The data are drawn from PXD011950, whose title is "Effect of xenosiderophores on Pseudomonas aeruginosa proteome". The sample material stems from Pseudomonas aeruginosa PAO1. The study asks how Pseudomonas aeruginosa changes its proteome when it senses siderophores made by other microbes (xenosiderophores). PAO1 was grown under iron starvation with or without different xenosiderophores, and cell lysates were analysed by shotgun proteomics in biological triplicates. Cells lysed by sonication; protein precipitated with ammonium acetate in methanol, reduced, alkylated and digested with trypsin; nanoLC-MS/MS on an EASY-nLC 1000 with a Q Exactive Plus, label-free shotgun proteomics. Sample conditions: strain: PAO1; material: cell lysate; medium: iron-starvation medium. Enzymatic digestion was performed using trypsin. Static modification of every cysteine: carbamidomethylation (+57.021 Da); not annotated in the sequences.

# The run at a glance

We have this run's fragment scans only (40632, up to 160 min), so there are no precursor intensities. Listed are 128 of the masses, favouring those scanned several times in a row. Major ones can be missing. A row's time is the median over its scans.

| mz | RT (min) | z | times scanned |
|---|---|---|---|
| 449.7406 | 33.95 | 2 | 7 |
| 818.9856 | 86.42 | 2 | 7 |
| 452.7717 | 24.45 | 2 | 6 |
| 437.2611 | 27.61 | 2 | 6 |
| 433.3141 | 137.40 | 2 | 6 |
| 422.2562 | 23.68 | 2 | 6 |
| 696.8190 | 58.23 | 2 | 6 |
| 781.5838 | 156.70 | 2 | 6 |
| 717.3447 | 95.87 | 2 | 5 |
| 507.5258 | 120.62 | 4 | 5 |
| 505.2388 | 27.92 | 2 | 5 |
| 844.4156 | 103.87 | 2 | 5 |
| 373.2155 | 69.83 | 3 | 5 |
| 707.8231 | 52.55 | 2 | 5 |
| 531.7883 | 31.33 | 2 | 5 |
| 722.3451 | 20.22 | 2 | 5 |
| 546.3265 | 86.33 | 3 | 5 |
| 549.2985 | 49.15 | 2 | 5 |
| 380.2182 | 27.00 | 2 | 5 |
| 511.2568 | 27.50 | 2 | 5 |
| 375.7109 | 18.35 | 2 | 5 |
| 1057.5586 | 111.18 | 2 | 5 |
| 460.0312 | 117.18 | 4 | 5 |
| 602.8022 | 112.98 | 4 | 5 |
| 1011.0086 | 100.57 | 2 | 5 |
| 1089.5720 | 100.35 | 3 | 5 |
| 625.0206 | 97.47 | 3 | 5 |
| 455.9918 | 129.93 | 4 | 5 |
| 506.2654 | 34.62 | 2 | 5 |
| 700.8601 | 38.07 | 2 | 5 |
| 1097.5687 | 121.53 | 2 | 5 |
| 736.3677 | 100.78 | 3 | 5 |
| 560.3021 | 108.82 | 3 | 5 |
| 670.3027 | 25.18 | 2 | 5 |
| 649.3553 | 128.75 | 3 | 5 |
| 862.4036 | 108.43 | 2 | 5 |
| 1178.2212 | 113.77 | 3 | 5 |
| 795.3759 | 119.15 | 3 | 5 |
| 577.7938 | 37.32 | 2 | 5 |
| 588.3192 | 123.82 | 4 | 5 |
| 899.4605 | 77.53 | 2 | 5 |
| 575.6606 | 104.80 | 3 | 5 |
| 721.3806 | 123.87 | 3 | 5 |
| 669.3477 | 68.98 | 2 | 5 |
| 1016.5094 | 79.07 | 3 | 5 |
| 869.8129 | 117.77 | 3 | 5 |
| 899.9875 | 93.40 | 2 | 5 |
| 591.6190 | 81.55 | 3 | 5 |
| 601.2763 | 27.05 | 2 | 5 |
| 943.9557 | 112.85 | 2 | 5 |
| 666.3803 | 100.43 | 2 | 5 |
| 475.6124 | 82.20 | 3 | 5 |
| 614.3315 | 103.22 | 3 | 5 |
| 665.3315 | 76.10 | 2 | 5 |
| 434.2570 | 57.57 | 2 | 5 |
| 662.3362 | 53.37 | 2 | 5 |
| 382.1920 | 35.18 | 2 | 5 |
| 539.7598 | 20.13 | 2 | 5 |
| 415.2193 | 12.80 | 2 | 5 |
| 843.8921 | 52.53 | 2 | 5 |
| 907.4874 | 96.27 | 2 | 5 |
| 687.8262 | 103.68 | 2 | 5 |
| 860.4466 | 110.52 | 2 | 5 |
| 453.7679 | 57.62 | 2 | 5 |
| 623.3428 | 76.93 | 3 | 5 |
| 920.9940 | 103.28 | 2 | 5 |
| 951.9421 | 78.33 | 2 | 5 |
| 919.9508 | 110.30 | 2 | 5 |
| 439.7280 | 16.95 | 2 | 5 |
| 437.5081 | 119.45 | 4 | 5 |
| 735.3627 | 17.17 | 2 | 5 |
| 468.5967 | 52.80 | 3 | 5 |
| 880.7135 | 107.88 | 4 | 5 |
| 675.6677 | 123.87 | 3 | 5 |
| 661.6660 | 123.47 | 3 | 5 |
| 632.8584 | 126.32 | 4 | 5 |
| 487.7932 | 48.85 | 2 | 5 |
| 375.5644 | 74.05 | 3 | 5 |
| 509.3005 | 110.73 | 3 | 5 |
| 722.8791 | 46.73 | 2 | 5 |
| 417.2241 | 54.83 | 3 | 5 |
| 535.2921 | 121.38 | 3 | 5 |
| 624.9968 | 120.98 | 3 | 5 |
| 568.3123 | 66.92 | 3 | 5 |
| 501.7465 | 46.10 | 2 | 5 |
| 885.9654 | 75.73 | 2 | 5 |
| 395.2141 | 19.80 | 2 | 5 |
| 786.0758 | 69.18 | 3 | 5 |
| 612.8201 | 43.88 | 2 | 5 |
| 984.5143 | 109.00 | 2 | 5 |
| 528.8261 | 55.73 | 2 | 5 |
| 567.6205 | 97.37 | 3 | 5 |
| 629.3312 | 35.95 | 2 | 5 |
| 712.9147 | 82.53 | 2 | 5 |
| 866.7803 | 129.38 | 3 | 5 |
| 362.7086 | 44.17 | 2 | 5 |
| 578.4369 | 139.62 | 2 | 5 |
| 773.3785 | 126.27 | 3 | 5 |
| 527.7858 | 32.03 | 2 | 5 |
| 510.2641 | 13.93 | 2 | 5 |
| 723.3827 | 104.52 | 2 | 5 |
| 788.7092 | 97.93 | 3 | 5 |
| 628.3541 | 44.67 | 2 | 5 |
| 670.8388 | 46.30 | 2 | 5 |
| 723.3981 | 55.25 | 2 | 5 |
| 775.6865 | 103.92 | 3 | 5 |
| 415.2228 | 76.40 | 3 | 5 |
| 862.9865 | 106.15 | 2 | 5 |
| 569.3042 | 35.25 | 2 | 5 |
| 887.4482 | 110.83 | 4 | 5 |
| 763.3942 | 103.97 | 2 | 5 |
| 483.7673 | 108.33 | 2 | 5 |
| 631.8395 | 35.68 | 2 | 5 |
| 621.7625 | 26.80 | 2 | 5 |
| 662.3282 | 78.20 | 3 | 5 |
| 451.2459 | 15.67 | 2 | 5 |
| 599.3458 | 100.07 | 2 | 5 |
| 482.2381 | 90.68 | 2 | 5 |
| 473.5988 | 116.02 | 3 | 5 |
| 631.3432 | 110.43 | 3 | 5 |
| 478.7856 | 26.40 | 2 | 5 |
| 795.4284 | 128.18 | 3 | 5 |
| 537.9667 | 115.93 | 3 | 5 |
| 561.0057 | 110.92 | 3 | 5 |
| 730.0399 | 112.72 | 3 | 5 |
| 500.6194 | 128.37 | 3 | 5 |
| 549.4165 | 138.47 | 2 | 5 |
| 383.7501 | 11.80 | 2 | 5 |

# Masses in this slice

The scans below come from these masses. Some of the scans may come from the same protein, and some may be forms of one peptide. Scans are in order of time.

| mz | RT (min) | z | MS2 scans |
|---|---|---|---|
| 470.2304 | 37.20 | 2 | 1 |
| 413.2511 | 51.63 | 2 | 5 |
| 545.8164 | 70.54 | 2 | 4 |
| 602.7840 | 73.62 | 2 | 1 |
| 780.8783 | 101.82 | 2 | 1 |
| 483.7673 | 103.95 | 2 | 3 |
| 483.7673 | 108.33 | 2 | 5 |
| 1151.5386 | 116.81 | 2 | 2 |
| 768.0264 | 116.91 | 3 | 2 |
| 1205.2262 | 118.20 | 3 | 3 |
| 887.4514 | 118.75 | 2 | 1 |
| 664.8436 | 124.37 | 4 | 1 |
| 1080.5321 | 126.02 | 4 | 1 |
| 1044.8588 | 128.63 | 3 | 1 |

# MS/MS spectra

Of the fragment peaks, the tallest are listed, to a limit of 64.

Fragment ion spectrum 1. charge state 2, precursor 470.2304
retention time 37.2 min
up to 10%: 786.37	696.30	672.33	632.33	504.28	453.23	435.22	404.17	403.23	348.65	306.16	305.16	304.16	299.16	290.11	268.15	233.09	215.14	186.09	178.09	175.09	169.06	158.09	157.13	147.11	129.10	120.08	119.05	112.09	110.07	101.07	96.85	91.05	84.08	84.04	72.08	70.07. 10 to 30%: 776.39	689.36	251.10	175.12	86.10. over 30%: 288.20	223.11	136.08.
Explained peaks: 175.12 = y1 +R | 288.20 = y2 +L | 403.23 = y3 +D | 504.28 = y4 +T | 632.33 = y5 +Q | 689.36 = y6 +G | 776.39 = y7 +S | 251.10 = b2 +YS | 158.09 = y1-NH3 | 672.33 = y6-NH3 | 233.09 = b2-H2O | 290.11 = b3-H2O | 223.11 = a2 | 186.09 = internal GQ | 84.04 = Q-NH3 immonium | 86.10 = L/I immonium | 101.07 = Q immonium | 112.09 = R-NH3 immonium | 136.08 = Y immonium
Putative IDs: {"YSGQTDLR": "99%"}
From: Probable non-ribosomal peptide synthetase (PA2402, Q9I179)

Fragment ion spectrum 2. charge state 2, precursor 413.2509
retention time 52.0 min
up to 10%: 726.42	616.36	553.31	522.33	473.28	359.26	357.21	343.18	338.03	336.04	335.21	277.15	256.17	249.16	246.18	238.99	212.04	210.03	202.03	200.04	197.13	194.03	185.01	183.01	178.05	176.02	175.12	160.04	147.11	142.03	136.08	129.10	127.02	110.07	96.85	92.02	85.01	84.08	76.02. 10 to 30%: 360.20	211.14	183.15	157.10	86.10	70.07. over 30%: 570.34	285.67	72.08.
Explained peaks: 175.12 = y1 +R | 360.20 = y3 +AN | 473.28 = y4 +I | 570.34 = y5 +P | 285.67 = y5^2 | 335.21 = y6^2 +V | 726.42 = y7 +G | 157.10 = b2 +VG | 256.17 = b3 +V | 343.18 = y3-NH3 | 553.31 = y5-NH3 | 277.15 = y5-NH3^2 | 129.10 = a2 | 183.15 = internal PI-CO | 197.13 = internal VP | 211.14 = internal PI | 70.07 = P immonium | 72.08 = V immonium | 86.10 = L/I immonium
Putative IDs: {"VGVPIANR": "99%"}
From: Probable non-ribosomal peptide synthetase (PA2402, Q9I179)

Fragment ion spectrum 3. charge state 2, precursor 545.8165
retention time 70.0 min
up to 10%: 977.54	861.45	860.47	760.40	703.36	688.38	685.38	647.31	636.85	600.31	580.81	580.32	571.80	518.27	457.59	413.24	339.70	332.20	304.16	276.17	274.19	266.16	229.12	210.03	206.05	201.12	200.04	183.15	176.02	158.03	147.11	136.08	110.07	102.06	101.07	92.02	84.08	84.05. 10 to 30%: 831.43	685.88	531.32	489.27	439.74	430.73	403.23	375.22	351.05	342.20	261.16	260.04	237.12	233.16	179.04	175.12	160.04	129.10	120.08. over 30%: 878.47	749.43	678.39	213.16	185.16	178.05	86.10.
Explained peaks: 175.12 = y1 +R | 304.16 = y2 +E | 403.23 = y3 +V | 531.32 = y4 +K | 266.16 = y4^2 | 678.39 = y5 +F | 339.70 = y5^2 | 749.43 = y6 +A | 375.22 = y6^2 | 878.47 = y7 +E | 439.74 = y7^2 | 977.54 = y8 +V | 489.27 = y8^2 | 213.16 = b2 +LV | 342.20 = b3 +E | 413.24 = b4 +A | 860.47 = y7-H2O | 861.45 = y7-NH3 | 430.73 = y7-H2O^2 | 185.16 = a2 | 201.12 = internal VE-CO | 229.12 = internal VE | 276.17 = internal FK | 84.05 = E-H2O immonium | 84.08 = K-NH3 immonium | 86.10 = L/I immonium | 102.06 = E immonium | 120.08 = F immonium
Putative IDs: {"LVEAFKVER": "99%"}
From: Probable non-ribosomal peptide synthetase (PA2402, Q9I179)

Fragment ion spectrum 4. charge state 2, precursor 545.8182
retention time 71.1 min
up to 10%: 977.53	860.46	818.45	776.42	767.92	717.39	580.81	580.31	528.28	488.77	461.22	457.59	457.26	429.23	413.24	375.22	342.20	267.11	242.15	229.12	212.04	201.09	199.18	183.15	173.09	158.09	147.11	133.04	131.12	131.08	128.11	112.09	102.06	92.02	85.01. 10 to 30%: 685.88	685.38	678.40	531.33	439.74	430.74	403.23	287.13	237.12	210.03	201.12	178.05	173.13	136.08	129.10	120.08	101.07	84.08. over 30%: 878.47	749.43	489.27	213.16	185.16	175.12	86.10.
The same precursor as scan 3. The peaks in common include that scan's y4, y5, y6, y6^2, y7, y7^2, y8 and y8^2.
Explained peaks: 175.12 = y1 +R | 403.23 = y3 +VE | 531.33 = y4 +K | 678.40 = y5 +F | 749.43 = y6 +A | 375.22 = y6^2 | 878.47 = y7 +E | 439.74 = y7^2 | 977.53 = y8 +V | 489.27 = y8^2 | 213.16 = b2 +LV | 342.20 = b3 +E | 413.24 = b4 +A | 158.09 = y1-NH3 | 287.13 = y2-NH3 | 860.46 = y7-H2O | 430.74 = y7-H2O^2 | 185.16 = a2 | 173.09 = internal EA-CO | 201.09 = internal EA | 201.12 = internal VE-CO | 229.12 = internal VE | 84.08 = K-NH3 immonium | 86.10 = L/I immonium | 102.06 = E immonium | 112.09 = R-NH3 immonium | 120.08 = F immonium
Putative IDs: {"LVEAFKVER": "99%"}
From: Probable non-ribosomal peptide synthetase (PA2402, Q9I179)

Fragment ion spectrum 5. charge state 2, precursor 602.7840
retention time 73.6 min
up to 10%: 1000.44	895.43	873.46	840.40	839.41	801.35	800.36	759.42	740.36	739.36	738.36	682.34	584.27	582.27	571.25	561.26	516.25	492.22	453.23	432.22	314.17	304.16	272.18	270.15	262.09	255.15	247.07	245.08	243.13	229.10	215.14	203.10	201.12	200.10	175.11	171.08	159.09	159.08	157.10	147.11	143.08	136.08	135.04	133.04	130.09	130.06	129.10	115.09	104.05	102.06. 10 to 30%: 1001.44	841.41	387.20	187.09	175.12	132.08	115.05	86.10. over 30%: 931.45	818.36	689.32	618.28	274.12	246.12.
Explained peaks: 175.12 = y1 +R | 304.16 = y2 +E | 432.22 = y3 +Q | 561.26 = y4 +E | 618.28 = y5 +G | 689.32 = y6 +A | 818.36 = y7 +E | 931.45 = y8 +L | 274.12 = b2 +SW | 387.20 = b3 +L | 516.25 = b4 +E | 800.36 = y7-H2O | 246.12 = a2 | 215.14 = internal LE-CO | 243.13 = internal LE | 314.17 = internal LEA | 86.10 = L/I immonium | 102.06 = E immonium | 159.09 = W immonium
Putative IDs: {"SWLEAGEQER": "99%"}
From: Probable non-ribosomal peptide synthetase (PA2402, Q9I179)
Further peaks fit a co-eluting peptide: TTCTGVEMFR (2+), giving 203.10 = b2 | 453.23 = y3 | 582.27 = y4 | 738.36 = y6 | 839.41 = y7

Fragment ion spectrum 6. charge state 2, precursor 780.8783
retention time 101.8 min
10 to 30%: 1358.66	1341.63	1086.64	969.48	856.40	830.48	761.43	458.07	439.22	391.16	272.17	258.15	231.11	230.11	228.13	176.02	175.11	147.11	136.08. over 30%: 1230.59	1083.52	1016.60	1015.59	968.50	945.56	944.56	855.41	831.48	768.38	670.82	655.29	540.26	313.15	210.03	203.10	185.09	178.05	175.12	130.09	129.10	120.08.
Explained peaks: 147.11 = y1 +K | 439.22 = y3 +YE | 540.26 = y4 +T | 655.29 = y5 +D | 768.38 = y6 +L | 855.41 = y7 +S | 968.50 = y8 +L | 1083.52 = y9 +D | 1230.59 = y10 +F | 1358.66 = y11 +Q | 203.10 = b2 +TT | 129.10 = y1-H2O | 130.09 = y1-NH3 | 258.15 = y2-H2O | 1341.63 = y11-NH3 | 670.82 = y11-H2O^2 | 185.09 = b2-H2O | 313.15 = b3-H2O | 175.11 = a2 | 230.11 = internal TQ | 391.16 = internal QFD | 120.08 = F immonium | 136.08 = Y immonium
Putative IDs: {"TTQFDLSLDTYEK": "99%"}
From: Probable non-ribosomal peptide synthetase (PA2402, Q9I179)

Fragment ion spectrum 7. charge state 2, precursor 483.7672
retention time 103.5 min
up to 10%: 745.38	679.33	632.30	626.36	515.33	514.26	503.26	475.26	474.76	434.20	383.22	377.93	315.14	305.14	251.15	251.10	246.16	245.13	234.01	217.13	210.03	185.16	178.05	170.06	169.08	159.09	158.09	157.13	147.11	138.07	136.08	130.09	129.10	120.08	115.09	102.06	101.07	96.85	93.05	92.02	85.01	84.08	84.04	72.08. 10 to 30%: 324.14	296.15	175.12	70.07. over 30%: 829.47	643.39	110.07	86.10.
Explained peaks: 175.12 = y1 +R | 515.33 = y4 +NLL | 643.39 = y5 +Q | 829.47 = y6 +W | 324.14 = b2 +HW | 679.33 = b5 +QNL | 158.09 = y1-NH3 | 626.36 = y5-NH3 | 434.20 = b3-H2O | 296.15 = a2 | 474.76 = prec-H2O^2 | 315.14 = internal WQ | 84.04 = Q-NH3 immonium | 86.10 = L/I immonium | 101.07 = Q immonium | 110.07 = H immonium | 159.09 = W immonium | 475.26 = prec-H2O^2 13C
Putative IDs: {"HWQNLLR": "99%"}
From: Probable non-ribosomal peptide synthetase (PA2402, Q9I179)

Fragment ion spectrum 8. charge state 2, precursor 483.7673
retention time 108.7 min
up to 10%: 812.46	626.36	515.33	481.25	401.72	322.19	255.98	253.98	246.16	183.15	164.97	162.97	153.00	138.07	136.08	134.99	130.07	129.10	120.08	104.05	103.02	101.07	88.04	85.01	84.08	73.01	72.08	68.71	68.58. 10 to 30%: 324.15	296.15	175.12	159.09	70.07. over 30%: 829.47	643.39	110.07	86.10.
Same precursor as scan 7, but 5 min later. The peaks in common include that scan's b2, y1, y4, y5 and y6.
Explained peaks: 175.12 = y1 +R | 515.33 = y4 +NLL | 643.39 = y5 +Q | 829.47 = y6 +W | 324.15 = b2 +HW | 626.36 = y5-NH3 | 296.15 = a2 | 86.10 = L/I immonium | 101.07 = Q immonium | 110.07 = H immonium | 159.09 = W immonium
Putative IDs: {"HWQNLLR": "99%"}
From: Probable non-ribosomal peptide synthetase (PA2402, Q9I179)

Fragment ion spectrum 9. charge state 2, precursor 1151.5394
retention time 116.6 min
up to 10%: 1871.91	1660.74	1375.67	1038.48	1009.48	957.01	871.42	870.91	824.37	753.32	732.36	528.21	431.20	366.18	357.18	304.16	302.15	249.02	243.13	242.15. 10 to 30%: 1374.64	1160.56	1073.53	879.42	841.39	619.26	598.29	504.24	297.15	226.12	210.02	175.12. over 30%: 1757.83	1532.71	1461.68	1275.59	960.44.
Explained peaks: 175.12 = y1 +R | 304.16 = y2 +E | 504.24 = y4 +AE | 619.26 = y5 +D | 732.36 = y6 +L | 960.44 = y8 +PM | 1073.53 = y9 +L | 1160.56 = y10 +S | 1275.59 = y11 +D | 1374.64 = y12 +V | 1461.68 = y13 +S | 1532.71 = y14 +A | 1757.83 = y16 +PQ | 879.42 = y16^2 | 302.15 = b3 +GML | 431.20 = b4 +E | 841.39 = b8 | 870.91 = y16-NH3^2 | 528.21 = b5-NH3 | 753.32 = b7-NH3 | 824.37 = b8-NH3 | 1009.48 = b10-H2O | 226.12 = internal PQ | 243.13 = internal LE | 297.15 = internal PQA | 357.18 = internal LEN | 598.29 = internal PQASVD | 871.42 = y16-NH3^2 13C
Putative IDs: {"GMLENPQASVDSLPMLDAEER": "99%"}
From: Probable non-ribosomal peptide synthetase (PA2402, Q9I179)

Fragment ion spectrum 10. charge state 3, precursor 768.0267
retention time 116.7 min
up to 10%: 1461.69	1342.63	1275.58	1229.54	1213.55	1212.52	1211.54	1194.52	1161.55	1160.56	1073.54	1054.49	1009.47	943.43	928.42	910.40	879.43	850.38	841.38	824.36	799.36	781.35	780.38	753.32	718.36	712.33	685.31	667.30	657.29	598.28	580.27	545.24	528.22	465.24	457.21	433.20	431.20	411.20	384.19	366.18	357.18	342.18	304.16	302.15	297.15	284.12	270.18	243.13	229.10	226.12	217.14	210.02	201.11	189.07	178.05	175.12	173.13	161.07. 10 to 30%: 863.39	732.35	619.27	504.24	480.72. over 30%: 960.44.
The same neutral mass as scan 9, at another charge and at about the same time. Shared peaks include scan 9's y5, y6, y8, y9, y10, y11, y13 and y16^2.
Explained peaks: 175.12 = y1 +R | 304.16 = y2 +E | 433.20 = y3 +E | 504.24 = y4 +A | 619.27 = y5 +D | 732.35 = y6 +L | 863.39 = y7 +M | 960.44 = y8 +P | 480.72 = y8^2 | 1073.54 = y9 +L | 1160.56 = y10 +S | 1275.58 = y11 +D | 1461.69 = y13 +SV | 879.43 = y16^2 +PQA | 189.07 = b2 +GM | 302.15 = b3 +L | 431.20 = b4 +E | 545.24 = b5 +N | 841.38 = b8 +PQA | 928.42 = b9 +S | 1229.54 = b12 +VDS | 1342.63 = b13 +L | 943.43 = y8-NH3 | 528.22 = b5-NH3 | 753.32 = b7-NH3 | 824.36 = b8-NH3 | 910.40 = b9-H2O | 1009.47 = b10-H2O | 1211.54 = b12-H2O | 1212.52 = b12-NH3 | 161.07 = a2 | 201.11 = internal PM-CO | 226.12 = internal PQ | 229.10 = internal PM | 243.13 = internal LE | 297.15 = internal PQA | 342.18 = internal LPM | 357.18 = internal LEN | 384.19 = internal PQAS | 411.20 = internal NPQA | 457.21 = internal PMLD | 598.28 = internal PQASVD
Putative IDs: {"GMLENPQASVDSLPMLDAEER": "99%"}
From: Probable non-ribosomal peptide synthetase (PA2402, Q9I179)

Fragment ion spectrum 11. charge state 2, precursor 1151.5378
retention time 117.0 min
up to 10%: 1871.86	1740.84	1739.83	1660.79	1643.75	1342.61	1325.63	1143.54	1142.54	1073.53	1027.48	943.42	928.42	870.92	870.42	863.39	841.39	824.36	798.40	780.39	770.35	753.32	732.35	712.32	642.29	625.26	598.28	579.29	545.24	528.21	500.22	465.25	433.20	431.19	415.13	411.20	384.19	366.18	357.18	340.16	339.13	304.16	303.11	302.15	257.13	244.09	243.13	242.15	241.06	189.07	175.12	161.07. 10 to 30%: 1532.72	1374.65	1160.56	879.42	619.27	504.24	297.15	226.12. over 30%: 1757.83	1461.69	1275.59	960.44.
The same neutral mass as scan 10, at another charge and at about the same time. Recurring here: that scan's y6, y7, y8, y9, y10, y11, y13 and y16^2.
Explained peaks: 175.12 = y1 +R | 304.16 = y2 +E | 433.20 = y3 +E | 504.24 = y4 +A | 619.27 = y5 +D | 732.35 = y6 +L | 863.39 = y7 +M | 960.44 = y8 +P | 1073.53 = y9 +L | 1160.56 = y10 +S | 1275.59 = y11 +D | 1374.65 = y12 +V | 1461.69 = y13 +S | 1532.72 = y14 +A | 1660.79 = y15 +Q | 1757.83 = y16 +P | 879.42 = y16^2 | 1871.86 = y17 +N | 189.07 = b2 +GM | 302.15 = b3 +L | 431.19 = b4 +E | 545.24 = b5 +N | 642.29 = b6 +P | 770.35 = b7 +Q | 841.39 = b8 +A | 928.42 = b9 +S | 1027.48 = b10 +V | 943.42 = y8-NH3 | 1143.54 = y10-NH3 | 1643.75 = y15-NH3 | 1739.83 = y16-H2O | 870.42 = y16-H2O^2 | 528.21 = b5-NH3 | 625.26 = b6-NH3 | 753.32 = b7-NH3 | 824.36 = b8-NH3 | 161.07 = a2 | 226.12 = internal PQ | 243.13 = internal LE | 244.09 = internal EN | 297.15 = internal PQA | 340.16 = internal NPQ | 357.18 = internal LEN | 384.19 = internal PQAS | 411.20 = internal NPQA | 598.28 = internal PQASVD | 870.92 = y16-H2O^2 13C | 1740.84 = y16-H2O 13C
Putative IDs: {"GMLENPQASVDSLPMLDAEER": "99%"}
From: Probable non-ribosomal peptide synthetase (PA2402, Q9I179)

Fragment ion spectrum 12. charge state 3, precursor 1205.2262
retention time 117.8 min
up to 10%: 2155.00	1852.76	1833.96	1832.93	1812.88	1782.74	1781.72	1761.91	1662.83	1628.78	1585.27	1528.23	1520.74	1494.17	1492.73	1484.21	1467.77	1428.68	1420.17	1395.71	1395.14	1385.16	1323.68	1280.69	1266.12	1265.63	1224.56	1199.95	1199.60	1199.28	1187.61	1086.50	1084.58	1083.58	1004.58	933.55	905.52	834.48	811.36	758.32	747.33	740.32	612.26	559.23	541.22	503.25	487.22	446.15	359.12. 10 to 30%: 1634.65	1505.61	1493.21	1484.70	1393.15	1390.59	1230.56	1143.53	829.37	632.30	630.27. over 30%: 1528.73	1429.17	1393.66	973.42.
Explained peaks: 503.25 = y4 | 632.30 = y5 +E | 747.33 = y6 +D | 973.42 = y8 +PE | 487.22 = y8^2 | 1086.50 = y9 +L | 1143.53 = y10 +G | 1230.56 = y11 +S | 1390.59 = y12 +C | 1505.61 = y13 +D | 1634.65 = y14 +E | 1781.72 = y15 +F | 1852.76 = y16 +A | 1393.15 = y24^2 | 1428.68 = y25^2 +A | 1528.23 = y27^2 +AQ | 359.12 = b4 | 446.15 = b5 +S | 559.23 = b6 +L | 630.27 = b7 +A | 758.32 = b8 +Q | 829.37 = b9 +A | 1323.68 = b13 | 1662.83 = b16 +PLE | 1761.91 = b17 +V | 1832.93 = b18 +A | 1420.17 = y25-NH3^2 | 1484.21 = y26-NH3^2 | 541.22 = b6-H2O | 612.26 = b7-H2O | 740.32 = b8-H2O | 811.36 = b9-H2O | 1393.66 = y24^2 13C | 1429.17 = y25^2 13C | 1484.70 = y26-NH3^2 13C
Putative IDs: {"GADDSLAQAPLQRPLEVAFEDCSGLPEDEQEAR": "99%"}
From: Probable non-ribosomal peptide synthetase (PA2402, Q9I179)

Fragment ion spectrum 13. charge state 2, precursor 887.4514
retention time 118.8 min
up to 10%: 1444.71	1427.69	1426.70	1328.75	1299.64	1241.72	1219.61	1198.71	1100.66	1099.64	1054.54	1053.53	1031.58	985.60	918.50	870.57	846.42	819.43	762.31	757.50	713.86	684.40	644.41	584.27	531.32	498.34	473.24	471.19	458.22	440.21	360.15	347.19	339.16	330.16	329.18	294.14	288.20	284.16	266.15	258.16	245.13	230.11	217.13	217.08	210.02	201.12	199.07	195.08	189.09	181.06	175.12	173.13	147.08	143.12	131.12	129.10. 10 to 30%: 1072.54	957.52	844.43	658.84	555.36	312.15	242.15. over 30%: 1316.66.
Explained peaks: 175.12 = y1 +R | 288.20 = y2 +L | 498.34 = y4 +PL | 555.36 = y5 +G | 684.40 = y6 +E | 844.43 = y7 +C | 957.52 = y8 +L | 1072.54 = y9 +D | 1219.61 = y10 +F | 1316.66 = y11 +P | 658.84 = y11^2 | 1444.71 = y12 +Q | 217.08 = b2 +ES | 330.16 = b3 +L | 458.22 = b4 +Q | 1054.54 = y9-H2O | 1299.64 = y11-NH3 | 1426.70 = y12-H2O | 1427.69 = y12-NH3 | 713.86 = y12-H2O^2 | 199.07 = b2-H2O | 312.15 = b3-H2O | 440.21 = b4-H2O | 189.09 = a2 | 173.13 = internal SL-CO | 201.12 = internal SL | 217.13 = internal PF-CO | 242.15 = internal LQ | 245.13 = internal PF | 329.18 = internal SLQ | 360.15 = internal PFD | 473.24 = internal PFDL | 762.31 = internal PFDLCE
Putative IDs: {"ESLQPFDLCEGPLLR": "90%"}
From: Probable non-ribosomal peptide synthetase (PA2402, Q9I179)

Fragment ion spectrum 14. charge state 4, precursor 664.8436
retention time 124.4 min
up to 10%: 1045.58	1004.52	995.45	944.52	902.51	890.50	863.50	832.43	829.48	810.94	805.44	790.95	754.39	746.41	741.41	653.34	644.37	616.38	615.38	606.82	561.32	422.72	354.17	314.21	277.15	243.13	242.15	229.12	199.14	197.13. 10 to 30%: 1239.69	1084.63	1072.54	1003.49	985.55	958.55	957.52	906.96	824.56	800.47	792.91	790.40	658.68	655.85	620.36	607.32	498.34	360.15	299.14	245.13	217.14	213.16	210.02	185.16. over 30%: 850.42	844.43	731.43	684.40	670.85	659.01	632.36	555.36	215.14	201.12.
Compared with scan 13, the neutral mass is about 882.46 Da heavier. Shared peaks include scan 13's y4, y5, y6, y7, y8 and y9.
Explained peaks: 498.34 = y4 | 555.36 = y5 +G | 684.40 = y6 +E | 844.43 = y7 +C | 422.72 = y7^2 | 957.52 = y8 +L | 1072.54 = y9 +D | 606.82 = b10^2 | 670.85 = b11^2 +Q | 792.91 = b13^2 +PF | 850.42 = b14^2 +D | 906.96 = b15^2 +L | 790.40 = b20^3 | 360.15 = internal PFD
Putative IDs: {"LREEAQRESLQPFDLCEGPLLR": "90%"}
From: Probable non-ribosomal peptide synthetase (PA2402, Q9I179)

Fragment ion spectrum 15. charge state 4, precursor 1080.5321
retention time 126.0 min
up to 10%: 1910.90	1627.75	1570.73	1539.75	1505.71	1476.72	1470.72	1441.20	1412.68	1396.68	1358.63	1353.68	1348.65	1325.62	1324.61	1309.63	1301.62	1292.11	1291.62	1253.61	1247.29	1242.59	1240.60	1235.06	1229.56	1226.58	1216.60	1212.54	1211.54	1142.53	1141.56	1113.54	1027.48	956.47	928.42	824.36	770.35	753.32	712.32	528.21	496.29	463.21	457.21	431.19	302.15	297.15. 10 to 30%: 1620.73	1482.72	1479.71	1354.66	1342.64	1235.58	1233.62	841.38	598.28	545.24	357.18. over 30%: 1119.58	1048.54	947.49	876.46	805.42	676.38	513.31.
Explained peaks: 513.31 = y4 | 676.38 = y5 +Y | 805.42 = y6 +E | 876.46 = y7 +A | 947.49 = y8 +A | 1048.54 = y9 +T | 1119.58 = y10 +A | 1233.62 = y11 +N | 1476.72 = y13 +GW | 302.15 = b3 +GML | 431.19 = b4 +E | 545.24 = b5 +N | 770.35 = b7 +PQ | 841.38 = b8 +A | 928.42 = b9 +S | 1342.64 = b13 | 496.29 = y4-NH3 | 1216.60 = y11-NH3 | 528.21 = b5-NH3 | 753.32 = b7-NH3 | 824.36 = b8-NH3 | 1211.54 = b12-H2O | 1324.61 = b13-H2O | 297.15 = internal PQA | 357.18 = internal LEN | 598.28 = internal PQASVD | 1212.54 = b12-H2O 13C | 1325.62 = b13-H2O 13C
Putative IDs: {"GMLENPQASVDSLPM[+15.9949]LDAEERGQLLEGWNATAAEYPLQR picked at isotope +3": "70%", "GMLENPQASVDSLPMLDAEERGQLLEGW[+15.9949]NATAAEYPLQR picked at isotope +3": "10%", "GMLENPQASVDSLPM[+15.9949]LDAEERGQ[+0.9840]LLEGWNATAAEYPLQR picked at isotope +2": "10%"}
From: Probable non-ribosomal peptide synthetase (PA2402, Q9I179)

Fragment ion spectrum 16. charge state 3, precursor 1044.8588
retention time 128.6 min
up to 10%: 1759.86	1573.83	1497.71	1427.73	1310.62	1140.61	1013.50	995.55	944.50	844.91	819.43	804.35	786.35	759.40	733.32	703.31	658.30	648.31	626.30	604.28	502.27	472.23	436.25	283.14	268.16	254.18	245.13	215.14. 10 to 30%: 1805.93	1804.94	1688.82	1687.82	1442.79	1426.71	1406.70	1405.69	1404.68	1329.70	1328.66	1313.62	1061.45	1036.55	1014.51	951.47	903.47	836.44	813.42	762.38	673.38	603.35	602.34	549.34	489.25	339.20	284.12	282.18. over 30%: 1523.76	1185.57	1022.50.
Explained peaks: 489.25 = y3 +WQR | 245.13 = y3^2 | 602.34 = y4 +L | 673.38 = y5 +A | 836.44 = y6 +Y | 951.47 = y7 +D | 1022.50 = y8 +A | 1185.57 = y9 +Y | 1313.62 = y10 +Q | 1426.71 = y11 +I | 1523.76 = y12 +P | 762.38 = y12^2 | 1804.94 = y15 +PAL | 1036.55 = y18^2 +PGL | 703.31 = b6 | 804.35 = b7 +T | 1061.45 = b10 +GAE | 472.23 = y3-NH3 | 648.31 = y10-H2O^2 | 786.35 = b7-H2O | 1310.62 = b13-H2O | 1688.82 = b17-H2O | 283.14 = a2 | 268.16 = internal PGL | 282.18 = internal LPA | 284.12 = internal EPG | 339.20 = internal PIQ | 436.25 = internal PGLPA | 502.27 = internal PIQY | 549.34 = internal PGLPAL | 1805.93 = y15 13C
Putative IDs: {"FYSAYATGAEPGLPALPIQYADYALWQR": "99%"}
From: Probable non-ribosomal peptide synthetase (PA2402, Q9I179)

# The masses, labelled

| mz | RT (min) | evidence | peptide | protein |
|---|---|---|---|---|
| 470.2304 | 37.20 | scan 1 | YSGQTDLR | Probable non-ribosomal peptide synthetase (Q9I179) |
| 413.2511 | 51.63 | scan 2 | VGVPIANR | Probable non-ribosomal peptide synthetase (Q9I179) |
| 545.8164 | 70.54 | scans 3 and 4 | LVEAFKVER | Probable non-ribosomal peptide synthetase (Q9I179) |
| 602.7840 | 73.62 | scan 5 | SWLEAGEQER | Probable non-ribosomal peptide synthetase (Q9I179) |
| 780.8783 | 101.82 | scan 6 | TTQFDLSLDTYEK | Probable non-ribosomal peptide synthetase (Q9I179) |
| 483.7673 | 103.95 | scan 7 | HWQNLLR | Probable non-ribosomal peptide synthetase (Q9I179) |
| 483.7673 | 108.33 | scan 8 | HWQNLLR | Probable non-ribosomal peptide synthetase (Q9I179) |
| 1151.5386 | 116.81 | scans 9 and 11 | GMLENPQASVDSLPMLDAEER | Probable non-ribosomal peptide synthetase (Q9I179) |
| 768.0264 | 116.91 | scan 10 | GMLENPQASVDSLPMLDAEER | Probable non-ribosomal peptide synthetase (Q9I179) |
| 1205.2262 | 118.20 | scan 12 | GADDSLAQAPLQRPLEVAFEDCSGLPEDEQEAR | Probable non-ribosomal peptide synthetase (Q9I179) |
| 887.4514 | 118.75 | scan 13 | ESLQPFDLCEGPLLR | Probable non-ribosomal peptide synthetase (Q9I179) |
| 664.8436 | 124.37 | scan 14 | LREEAQRESLQPFDLCEGPLLR | Probable non-ribosomal peptide synthetase (Q9I179) |
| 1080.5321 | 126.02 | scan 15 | GMLENPQASVDSLPM[+15.9949]LDAEERGQLLEGWNATAAEYPLQR picked at isotope +3 (modification uncertain) | Probable non-ribosomal peptide synthetase (Q9I179) |
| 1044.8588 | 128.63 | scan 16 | FYSAYATGAEPGLPALPIQYADYALWQR | Probable non-ribosomal peptide synthetase (Q9I179) |

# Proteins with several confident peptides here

- Scans 1, 2, 3, 4, 5, 6, 7, 8, 9, 10, 11, 12, 13, 14, 15 and 16: 12 peptides of Probable non-ribosomal peptide synthetase (PA2402, Q9I179). These scans cover residues 110-164, 201-238, 311-326, 379-387, 428-440 and 466-511 of its 5149 residues.